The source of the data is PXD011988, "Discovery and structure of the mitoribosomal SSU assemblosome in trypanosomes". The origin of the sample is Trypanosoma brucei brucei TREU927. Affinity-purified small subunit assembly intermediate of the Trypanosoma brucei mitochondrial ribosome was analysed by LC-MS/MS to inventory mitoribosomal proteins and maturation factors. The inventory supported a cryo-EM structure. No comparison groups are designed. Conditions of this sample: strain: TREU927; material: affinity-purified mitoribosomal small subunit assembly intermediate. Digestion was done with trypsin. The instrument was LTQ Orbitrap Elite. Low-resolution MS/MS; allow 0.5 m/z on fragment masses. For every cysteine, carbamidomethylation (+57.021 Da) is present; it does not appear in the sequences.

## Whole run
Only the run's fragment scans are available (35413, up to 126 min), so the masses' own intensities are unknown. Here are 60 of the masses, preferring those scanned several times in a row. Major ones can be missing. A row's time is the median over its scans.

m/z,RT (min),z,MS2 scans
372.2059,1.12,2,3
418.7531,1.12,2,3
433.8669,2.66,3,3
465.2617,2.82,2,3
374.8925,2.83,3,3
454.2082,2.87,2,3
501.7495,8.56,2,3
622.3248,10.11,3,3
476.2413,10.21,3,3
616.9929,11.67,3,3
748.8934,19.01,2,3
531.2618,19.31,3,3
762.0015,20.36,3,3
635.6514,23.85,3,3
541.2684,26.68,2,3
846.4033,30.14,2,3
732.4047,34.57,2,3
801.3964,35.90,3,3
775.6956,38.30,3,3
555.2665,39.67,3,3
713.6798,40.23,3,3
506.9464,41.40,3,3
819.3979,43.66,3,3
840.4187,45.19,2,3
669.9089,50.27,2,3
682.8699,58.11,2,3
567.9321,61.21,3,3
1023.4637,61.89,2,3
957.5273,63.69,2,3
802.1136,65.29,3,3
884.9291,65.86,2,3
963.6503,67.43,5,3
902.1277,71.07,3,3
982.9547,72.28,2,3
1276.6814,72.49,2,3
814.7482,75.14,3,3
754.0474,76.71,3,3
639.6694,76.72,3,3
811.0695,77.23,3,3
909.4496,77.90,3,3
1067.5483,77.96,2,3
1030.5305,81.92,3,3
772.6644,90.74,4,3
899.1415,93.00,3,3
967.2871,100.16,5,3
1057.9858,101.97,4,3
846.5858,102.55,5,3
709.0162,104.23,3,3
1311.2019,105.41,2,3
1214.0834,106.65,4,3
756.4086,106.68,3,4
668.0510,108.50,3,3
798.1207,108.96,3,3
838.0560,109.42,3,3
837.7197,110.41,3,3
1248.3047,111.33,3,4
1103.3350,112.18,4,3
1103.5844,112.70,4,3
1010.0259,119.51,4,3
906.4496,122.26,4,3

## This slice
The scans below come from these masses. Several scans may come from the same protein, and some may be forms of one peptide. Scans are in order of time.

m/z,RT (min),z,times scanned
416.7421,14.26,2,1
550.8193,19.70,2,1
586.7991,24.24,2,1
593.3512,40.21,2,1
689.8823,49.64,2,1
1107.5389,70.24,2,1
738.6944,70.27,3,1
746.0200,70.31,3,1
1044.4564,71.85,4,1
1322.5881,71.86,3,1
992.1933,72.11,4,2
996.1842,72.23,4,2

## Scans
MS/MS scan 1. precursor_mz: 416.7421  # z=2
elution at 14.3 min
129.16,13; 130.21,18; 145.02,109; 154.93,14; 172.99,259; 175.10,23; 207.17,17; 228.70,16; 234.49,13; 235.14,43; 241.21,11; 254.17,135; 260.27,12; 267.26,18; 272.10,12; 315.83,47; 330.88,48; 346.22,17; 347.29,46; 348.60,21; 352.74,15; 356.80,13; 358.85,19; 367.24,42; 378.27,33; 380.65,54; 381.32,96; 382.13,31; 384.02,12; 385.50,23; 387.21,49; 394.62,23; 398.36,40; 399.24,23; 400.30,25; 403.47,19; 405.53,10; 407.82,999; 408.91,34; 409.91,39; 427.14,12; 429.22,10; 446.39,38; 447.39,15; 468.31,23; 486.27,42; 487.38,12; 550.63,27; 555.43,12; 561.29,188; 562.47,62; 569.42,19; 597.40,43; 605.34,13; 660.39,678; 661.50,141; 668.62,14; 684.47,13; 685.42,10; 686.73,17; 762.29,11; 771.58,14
Fragment assignments: {"a2": 145.02, "b2": 172.99, "b3-H2O": 254.17, "y6++": 330.88, "y3": 347.29, "y7++": 381.32, "b4": 387.21, "parent-H2O++": 407.82, "y4": 446.39, "y4 isotope": 447.39, "b5-H2O": 468.31, "b5": 486.27, "b5 isotope": 487.38, "y5": 561.29, "y5 isotope": 562.47, "y6": 660.39, "y6 isotope": 661.50}
Assignment: ATVDVSLK
Match confidence: 0.99

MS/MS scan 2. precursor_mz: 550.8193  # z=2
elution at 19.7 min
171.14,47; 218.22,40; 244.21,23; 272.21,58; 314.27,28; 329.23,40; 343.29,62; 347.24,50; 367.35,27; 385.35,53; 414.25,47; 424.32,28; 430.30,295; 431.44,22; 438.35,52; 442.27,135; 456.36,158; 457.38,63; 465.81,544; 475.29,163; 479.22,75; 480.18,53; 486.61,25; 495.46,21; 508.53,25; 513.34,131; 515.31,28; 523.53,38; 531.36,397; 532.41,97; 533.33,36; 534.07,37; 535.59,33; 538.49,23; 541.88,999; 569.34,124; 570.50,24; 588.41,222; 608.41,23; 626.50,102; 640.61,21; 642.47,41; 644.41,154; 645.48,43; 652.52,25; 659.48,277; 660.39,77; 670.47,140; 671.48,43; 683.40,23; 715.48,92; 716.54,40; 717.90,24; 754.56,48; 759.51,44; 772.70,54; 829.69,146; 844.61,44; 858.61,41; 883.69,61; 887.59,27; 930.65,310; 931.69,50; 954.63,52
Fragment assignments: {"b2": 171.14, "y2": 218.22, "a3": 244.21, "b3": 272.21, "y3": 347.24, "b5-H2O": 424.32, "b5": 442.27, "y9++": 465.81, "y4": 475.29, "b6-H2O": 495.46, "b6": 513.34, "parent-H2O++": 541.88, "y5": 588.41, "b7-H2O": 608.41, "b7": 626.50, "y6-NH3": 642.47, "y6": 659.48, "y6 isotope": 660.39, "y7": 772.70, "y8": 829.69, "b9": 883.69, "y9": 930.65, "y9 isotope": 931.69, "b10": 954.63}
Assignment: AVTGLALQEAK
Match confidence: 0.99

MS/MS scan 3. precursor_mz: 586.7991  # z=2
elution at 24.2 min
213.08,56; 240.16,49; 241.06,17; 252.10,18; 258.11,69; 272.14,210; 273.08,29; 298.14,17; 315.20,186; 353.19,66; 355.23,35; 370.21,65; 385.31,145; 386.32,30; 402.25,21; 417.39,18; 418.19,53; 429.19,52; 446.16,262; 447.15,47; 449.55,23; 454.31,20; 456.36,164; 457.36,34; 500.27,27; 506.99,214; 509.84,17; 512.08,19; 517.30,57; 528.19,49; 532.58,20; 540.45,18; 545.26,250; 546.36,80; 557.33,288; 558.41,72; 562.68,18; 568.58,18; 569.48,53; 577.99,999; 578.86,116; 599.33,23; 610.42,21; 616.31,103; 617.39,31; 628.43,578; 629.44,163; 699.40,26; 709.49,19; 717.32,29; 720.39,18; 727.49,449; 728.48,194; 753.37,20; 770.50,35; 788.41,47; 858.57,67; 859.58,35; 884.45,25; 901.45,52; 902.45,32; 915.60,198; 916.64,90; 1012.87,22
Fragment assignments: {"b2-H2O": 240.16, "b2": 258.11, "y2": 272.14, "b3": 315.20, "y3": 385.31, "y3 isotope": 386.32, "a4": 418.19, "b4": 446.16, "b4 isotope": 447.15, "y4": 456.36, "y4 isotope": 457.36, "y10++": 506.99, "a5": 517.30, "b5": 545.26, "b5 isotope": 546.36, "y5": 557.33, "y5 isotope": 558.41, "parent-H2O++": 577.99, "y6-H2O": 610.42, "b6": 616.31, "b6 isotope": 617.39, "y6": 628.43, "y6 isotope": 629.44, "b7-H2O": 699.40, "y7-H2O": 709.49, "b7": 717.32, "y7": 727.49, "y7 isotope": 728.48, "b8-H2O": 770.50, "b8": 788.41, "y8": 858.57, "y8 isotope": 859.58, "b9": 901.45, "b9 isotope": 902.45, "y9": 915.60, "y9 isotope": 916.64}
Assignment: CPGMVATALPR
Match confidence: 0.99

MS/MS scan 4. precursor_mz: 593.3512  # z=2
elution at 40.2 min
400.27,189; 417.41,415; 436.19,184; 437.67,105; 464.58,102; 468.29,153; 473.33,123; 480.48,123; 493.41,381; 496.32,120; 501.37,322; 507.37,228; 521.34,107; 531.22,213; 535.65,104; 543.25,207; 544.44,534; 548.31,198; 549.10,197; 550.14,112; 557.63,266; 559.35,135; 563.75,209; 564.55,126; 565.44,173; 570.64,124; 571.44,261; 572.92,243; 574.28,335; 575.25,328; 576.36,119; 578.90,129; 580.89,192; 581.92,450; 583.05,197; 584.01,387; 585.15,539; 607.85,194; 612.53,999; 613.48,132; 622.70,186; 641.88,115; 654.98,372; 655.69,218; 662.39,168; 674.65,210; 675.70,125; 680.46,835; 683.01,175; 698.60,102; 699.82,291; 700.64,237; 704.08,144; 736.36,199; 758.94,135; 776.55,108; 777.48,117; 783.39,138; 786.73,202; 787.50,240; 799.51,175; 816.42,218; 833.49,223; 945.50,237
Fragment assignments: none made
Assignment: no peptide assigned

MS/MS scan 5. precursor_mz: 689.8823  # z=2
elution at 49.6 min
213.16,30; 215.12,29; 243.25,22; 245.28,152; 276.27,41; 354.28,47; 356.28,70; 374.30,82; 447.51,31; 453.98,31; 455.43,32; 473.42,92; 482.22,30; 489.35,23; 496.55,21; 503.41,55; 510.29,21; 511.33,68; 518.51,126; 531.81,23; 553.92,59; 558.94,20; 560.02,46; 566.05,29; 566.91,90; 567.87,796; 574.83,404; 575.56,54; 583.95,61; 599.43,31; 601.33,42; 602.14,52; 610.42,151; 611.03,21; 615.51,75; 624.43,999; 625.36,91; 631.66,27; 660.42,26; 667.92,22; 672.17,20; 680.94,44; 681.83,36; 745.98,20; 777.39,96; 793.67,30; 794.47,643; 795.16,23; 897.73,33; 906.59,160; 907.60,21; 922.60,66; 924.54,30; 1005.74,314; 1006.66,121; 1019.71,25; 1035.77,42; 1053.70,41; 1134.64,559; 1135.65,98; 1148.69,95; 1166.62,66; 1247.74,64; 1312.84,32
Fragment assignments: {"b2": 213.16, "y2": 245.28, "y3-H2O": 356.28, "y3": 374.30, "y4": 473.42, "y10-H2O++": 518.51, "b11++": 567.87, "y11-H2O++": 574.83, "y11++": 583.95, "b12++": 624.43, "parent-H2O++": 680.94, "b8": 777.39, "b9": 906.59, "b9 isotope": 907.60, "y9": 924.54, "b10": 1005.74, "b10 isotope": 1006.66, "y10": 1053.70, "b11": 1134.64, "b11 isotope": 1135.65, "y11-H2O": 1148.69, "y11": 1166.62, "b12": 1247.74}
Assignment: VLLEGHGAEVELL
Match confidence: 0.99

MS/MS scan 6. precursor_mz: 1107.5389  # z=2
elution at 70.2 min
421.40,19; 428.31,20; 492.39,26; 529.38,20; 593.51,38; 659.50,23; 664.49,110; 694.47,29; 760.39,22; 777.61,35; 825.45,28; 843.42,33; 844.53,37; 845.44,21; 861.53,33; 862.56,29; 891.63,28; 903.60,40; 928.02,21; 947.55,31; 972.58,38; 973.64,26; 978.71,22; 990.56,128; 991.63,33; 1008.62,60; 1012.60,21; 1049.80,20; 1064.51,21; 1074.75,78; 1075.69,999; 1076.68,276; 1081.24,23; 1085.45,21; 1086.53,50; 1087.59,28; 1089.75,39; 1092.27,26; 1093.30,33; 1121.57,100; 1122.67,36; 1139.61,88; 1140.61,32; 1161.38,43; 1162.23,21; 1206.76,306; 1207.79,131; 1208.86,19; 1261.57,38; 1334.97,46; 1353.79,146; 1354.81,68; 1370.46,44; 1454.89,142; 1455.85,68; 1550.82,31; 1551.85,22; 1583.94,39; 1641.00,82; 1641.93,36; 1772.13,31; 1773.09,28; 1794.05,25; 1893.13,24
Fragment assignments: {"y3": 421.40, "y4": 492.39, "y5": 593.51, "y6": 664.49, "b8": 760.39, "y7": 777.61, "b9-H2O": 843.42, "b9-NH3": 844.53, "b9-NH3 isotope": 845.44, "b9": 861.53, "y8": 891.63, "y9": 978.71, "b10-H2O": 990.56, "b10": 1008.62, "y10": 1075.69, "y10 isotope": 1076.68, "b11-H2O": 1121.57, "b11": 1139.61, "b11 isotope": 1140.61, "y11": 1206.76, "y11 isotope": 1207.79, "y12": 1353.79, "y12 isotope": 1354.81, "y13": 1454.89, "y13 isotope": 1455.85, "b15": 1550.82, "b15 isotope": 1551.85, "y14": 1583.94, "y15": 1641.00, "y15 isotope": 1641.93, "b18": 1794.05, "b19": 1893.13}
Assignment: GASVQMGETFMPSNIATAVFR
Match confidence: 0.99

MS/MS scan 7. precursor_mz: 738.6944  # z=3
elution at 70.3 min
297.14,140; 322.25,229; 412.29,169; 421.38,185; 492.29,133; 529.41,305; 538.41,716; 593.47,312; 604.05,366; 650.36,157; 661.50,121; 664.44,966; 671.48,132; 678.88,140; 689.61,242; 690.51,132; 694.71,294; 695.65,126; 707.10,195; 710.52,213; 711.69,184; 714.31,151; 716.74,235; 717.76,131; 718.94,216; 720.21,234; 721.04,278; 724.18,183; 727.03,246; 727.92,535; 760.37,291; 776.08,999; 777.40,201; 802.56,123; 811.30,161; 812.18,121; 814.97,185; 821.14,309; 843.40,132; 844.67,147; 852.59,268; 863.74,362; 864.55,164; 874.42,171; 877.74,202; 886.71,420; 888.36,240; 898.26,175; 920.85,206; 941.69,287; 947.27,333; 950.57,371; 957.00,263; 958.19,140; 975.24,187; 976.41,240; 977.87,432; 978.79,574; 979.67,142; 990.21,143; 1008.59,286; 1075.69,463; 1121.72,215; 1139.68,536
The same neutral mass as scan 6, at another charge and at about the same time. The peaks in common include that scan's b11, y3, y4, y5, y6, y7, y9 and y10.
Fragment assignments: {"y2": 322.25, "y3": 421.38, "y4": 492.29, "y10++": 538.41, "y5": 593.47, "y11++": 604.05, "y6": 664.44, "y13++": 727.92, "b8": 760.37, "b15++": 776.08, "y7": 777.40, "y15++": 821.14, "b9-H2O": 843.40, "y16++": 886.71, "b19++": 947.27, "y17++": 950.57, "y9": 978.79, "y9 isotope": 979.67, "b10": 1008.59, "y10": 1075.69, "b11": 1139.68}
Assignment: GASVQMGETFMPSNIATAVFR
Match confidence: 0.99

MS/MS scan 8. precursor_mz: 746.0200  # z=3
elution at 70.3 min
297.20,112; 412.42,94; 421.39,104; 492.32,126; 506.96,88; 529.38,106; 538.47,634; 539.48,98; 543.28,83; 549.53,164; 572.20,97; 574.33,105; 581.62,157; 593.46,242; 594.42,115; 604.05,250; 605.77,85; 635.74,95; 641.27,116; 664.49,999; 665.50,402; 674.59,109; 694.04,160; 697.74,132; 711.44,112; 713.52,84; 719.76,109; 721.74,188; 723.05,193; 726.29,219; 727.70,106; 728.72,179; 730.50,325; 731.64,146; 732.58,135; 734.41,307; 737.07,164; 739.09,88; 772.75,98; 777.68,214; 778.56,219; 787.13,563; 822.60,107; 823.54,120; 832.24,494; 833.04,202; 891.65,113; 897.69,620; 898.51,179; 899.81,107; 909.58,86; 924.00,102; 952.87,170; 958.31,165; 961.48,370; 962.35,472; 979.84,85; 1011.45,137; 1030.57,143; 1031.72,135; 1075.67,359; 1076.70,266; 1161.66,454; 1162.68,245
Relative to scan 6, the neutral mass is about 21.97 Da heavier. The peaks in common include that scan's y3, y4, y5, y6, y7, y8 and y10. Shifted by that mass: scan 6's b10 to 1030.57, b11 to 1161.66.
Fragment assignments: {"b4-H2O or y5++": 297.20, "y3": 421.39, "y4": 492.32, "b10-H2O++": 506.96, "y10++": 538.47, "b6": 574.33, "b11++": 581.62, "y5": 593.46, "y5 isotope": 594.42, "y11++": 604.05, "y6": 664.49, "y6 isotope": 665.50, "b14++": 730.50, "y7": 777.68, "b15++": 787.13, "b16++": 822.60, "y15++": 832.24, "y8": 891.65, "y16++": 897.69, "b19++": 958.31, "y17++": 961.48, "b10": 1030.57, "y10": 1075.67, "y10 isotope": 1076.70, "b11": 1161.66, "b11 isotope": 1162.68}
Assignment: GASVQMGETFMPSNIATAVFR with a sodium ion in place of a proton (+21.982 Da); the site is not settled
Match confidence: 0.90

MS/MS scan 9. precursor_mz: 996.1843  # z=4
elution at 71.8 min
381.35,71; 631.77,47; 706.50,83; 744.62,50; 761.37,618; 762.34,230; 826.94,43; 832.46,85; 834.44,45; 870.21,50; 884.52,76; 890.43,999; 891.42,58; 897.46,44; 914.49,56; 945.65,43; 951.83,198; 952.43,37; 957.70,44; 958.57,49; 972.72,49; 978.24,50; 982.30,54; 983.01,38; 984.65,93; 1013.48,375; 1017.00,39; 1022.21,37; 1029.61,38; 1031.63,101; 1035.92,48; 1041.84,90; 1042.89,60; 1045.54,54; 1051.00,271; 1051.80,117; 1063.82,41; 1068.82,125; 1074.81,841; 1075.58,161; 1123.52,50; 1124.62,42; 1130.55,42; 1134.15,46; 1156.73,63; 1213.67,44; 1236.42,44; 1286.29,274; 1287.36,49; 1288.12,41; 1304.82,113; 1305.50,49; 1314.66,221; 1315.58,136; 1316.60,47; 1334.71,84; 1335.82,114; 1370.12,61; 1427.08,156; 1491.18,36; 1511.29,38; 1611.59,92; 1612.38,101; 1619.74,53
Fragment assignments: {"y8++": 381.35, "b12++": 706.50, "y8": 761.37, "y8 isotope": 762.34, "y9": 832.46, "y10": 945.65, "b18-H2O++": 958.57, "y11-H2O": 984.65, "b9-H2O": 1013.48, "b9": 1031.63, "y20++": 1074.81, "y12": 1130.55, "y25++": 1286.29, "b23++": 1304.82, "b11": 1314.66, "b11 isotope": 1315.58, "y26++": 1334.71, "b24++": 1370.12, "b25++": 1427.08, "b29++": 1611.59}
Assignment: FHDLVSNSMPWPPGTAPVSCEEMMLQGLAPGTCGGGR, carrying a calcium ion in place of two protons (+37.947 Da) at an undetermined site
Match confidence: 0.40

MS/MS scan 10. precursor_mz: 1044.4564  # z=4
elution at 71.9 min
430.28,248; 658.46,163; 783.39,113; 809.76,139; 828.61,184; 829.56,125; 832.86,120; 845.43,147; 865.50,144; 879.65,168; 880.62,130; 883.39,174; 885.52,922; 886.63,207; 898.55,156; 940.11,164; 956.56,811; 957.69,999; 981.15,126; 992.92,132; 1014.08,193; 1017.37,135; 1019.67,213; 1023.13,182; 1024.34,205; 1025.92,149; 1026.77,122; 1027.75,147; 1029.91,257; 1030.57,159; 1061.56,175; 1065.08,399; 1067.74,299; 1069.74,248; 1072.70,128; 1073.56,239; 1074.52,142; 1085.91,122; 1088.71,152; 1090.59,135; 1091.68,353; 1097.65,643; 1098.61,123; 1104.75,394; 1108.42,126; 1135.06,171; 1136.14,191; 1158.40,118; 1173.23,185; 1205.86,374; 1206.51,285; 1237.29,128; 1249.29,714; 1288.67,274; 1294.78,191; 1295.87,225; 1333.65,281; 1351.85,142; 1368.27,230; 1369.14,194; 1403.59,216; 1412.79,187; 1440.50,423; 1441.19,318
Fragment assignments: none made
Assignment: no reliable match

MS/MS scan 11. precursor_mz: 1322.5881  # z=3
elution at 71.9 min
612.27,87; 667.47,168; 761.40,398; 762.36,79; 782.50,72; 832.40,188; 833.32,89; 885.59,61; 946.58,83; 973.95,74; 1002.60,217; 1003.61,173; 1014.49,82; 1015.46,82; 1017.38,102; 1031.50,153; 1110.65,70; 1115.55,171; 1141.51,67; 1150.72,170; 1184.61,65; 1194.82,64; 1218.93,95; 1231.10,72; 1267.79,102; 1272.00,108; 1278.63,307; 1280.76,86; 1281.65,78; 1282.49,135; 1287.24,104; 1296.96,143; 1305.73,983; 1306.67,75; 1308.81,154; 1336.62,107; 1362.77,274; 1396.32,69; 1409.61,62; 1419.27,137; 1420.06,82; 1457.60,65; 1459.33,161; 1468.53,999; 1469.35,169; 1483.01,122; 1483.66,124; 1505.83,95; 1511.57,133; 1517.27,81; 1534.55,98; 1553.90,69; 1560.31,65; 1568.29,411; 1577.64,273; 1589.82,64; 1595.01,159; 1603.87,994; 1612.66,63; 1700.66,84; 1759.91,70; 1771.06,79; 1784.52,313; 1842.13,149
Fragment assignments: {"b5": 612.27, "y8": 761.40, "y8 isotope": 762.36, "y9": 832.40, "y9 isotope": 833.32, "y11": 1002.60, "y11 isotope": 1003.61, "b9-NH3": 1014.49, "y19++": 1017.38, "b9": 1031.50, "b10-H2O": 1110.65, "y22-H2O++": 1141.51, "y22++": 1150.72, "b22++": 1231.10, "b23++": 1296.96, "b25-H2O++": 1409.61, "y28-H2O++": 1459.33, "y28++": 1468.53, "b26++": 1483.01, "y15": 1505.83, "b27++": 1511.57, "y30++": 1577.64}
Assignment: FHDLVSNSMPWPPGTAPVSCEEMMLQGLAPGTCGGGR with a sodium ion in place of a proton (+21.982 Da); the site is not settled
Match confidence: 0.40

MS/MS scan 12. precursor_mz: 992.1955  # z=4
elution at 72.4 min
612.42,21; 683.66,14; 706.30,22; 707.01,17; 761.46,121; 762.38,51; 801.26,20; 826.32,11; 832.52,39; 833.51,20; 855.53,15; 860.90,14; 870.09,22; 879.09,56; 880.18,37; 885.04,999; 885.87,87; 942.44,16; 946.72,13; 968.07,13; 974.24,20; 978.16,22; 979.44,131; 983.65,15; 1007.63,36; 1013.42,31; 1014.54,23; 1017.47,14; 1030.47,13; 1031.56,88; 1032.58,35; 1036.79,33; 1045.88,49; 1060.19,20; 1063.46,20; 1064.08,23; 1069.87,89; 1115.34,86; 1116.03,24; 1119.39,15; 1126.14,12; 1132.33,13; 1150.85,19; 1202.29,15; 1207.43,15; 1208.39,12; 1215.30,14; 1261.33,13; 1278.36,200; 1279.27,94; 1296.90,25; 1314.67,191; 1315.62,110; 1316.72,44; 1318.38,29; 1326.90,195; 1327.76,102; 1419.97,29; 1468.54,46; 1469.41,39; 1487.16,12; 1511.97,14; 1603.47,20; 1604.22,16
Fragment assignments: {"b5": 612.42, "y8": 761.46, "y8 isotope": 762.38, "y9": 832.52, "y9 isotope": 833.51, "b9-H2O": 1013.42, "b9": 1031.56, "b9 isotope": 1032.58, "y21++": 1115.34, "y25++": 1278.36, "b11": 1314.67, "b11 isotope": 1315.62, "y26++": 1326.90, "y27++": 1419.97, "y28++": 1468.54}
Assignment: FHDLVSNSMPWPPGTAPVSCEEMMLQGLAPGTCGGGR plus a sodium ion in place of a proton (+21.982 Da), site not determined
Match confidence: 0.40

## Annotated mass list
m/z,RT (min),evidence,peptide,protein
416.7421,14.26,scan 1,ATVDVSLK,Tb04.3M17.700
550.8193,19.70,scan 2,AVTGLALQEAK,Tb04.3M17.700
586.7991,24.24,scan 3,CPGMVATALPR,Tb04.3M17.700
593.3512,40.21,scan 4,unknown,-
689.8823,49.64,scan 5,VLLEGHGAEVELL,Tb04.3M17.700
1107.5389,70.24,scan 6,GASVQMGETFMPSNIATAVFR,Tb06.4F7.290
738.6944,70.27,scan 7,GASVQMGETFMPSNIATAVFR,Tb06.4F7.290
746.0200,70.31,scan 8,GASVQMGETFMPSNIATAVFR + a sodium ion in place of a proton (+21.982 Da) (site open),Tb06.4F7.290
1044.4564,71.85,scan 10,unknown,-
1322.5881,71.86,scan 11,FHDLVSNSMPWPPGTAPVSCEEMMLQGLAPGTCGGGR with a sodium ion in place of a proton (+21.982 Da); the site is not settled (only a guess),"Tb04.3M17.700, if the peptide is right"
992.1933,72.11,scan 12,"FHDLVSNSMPWPPGTAPVSCEEMMLQGLAPGTCGGGR and a sodium ion in place of a proton (+21.982 Da), position not fixed by the fragments (only a guess)","Tb04.3M17.700, if the peptide is right"
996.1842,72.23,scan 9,"FHDLVSNSMPWPPGTAPVSCEEMMLQGLAPGTCGGGR and a calcium ion in place of two protons (+37.947 Da), position not fixed by the fragments (only a guess)","Tb04.3M17.700, if the peptide is right"

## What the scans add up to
- Scans 1, 2, 3 and 5: 4 peptides of Ribosomal protein L7/L12, putative (Tb04.3M17.700, Q584I9). These scans cover residues 98-105, 121-131, 137-147 and 155-167 of its 167 residues. Scans 9, 11 and 12 may belong here too.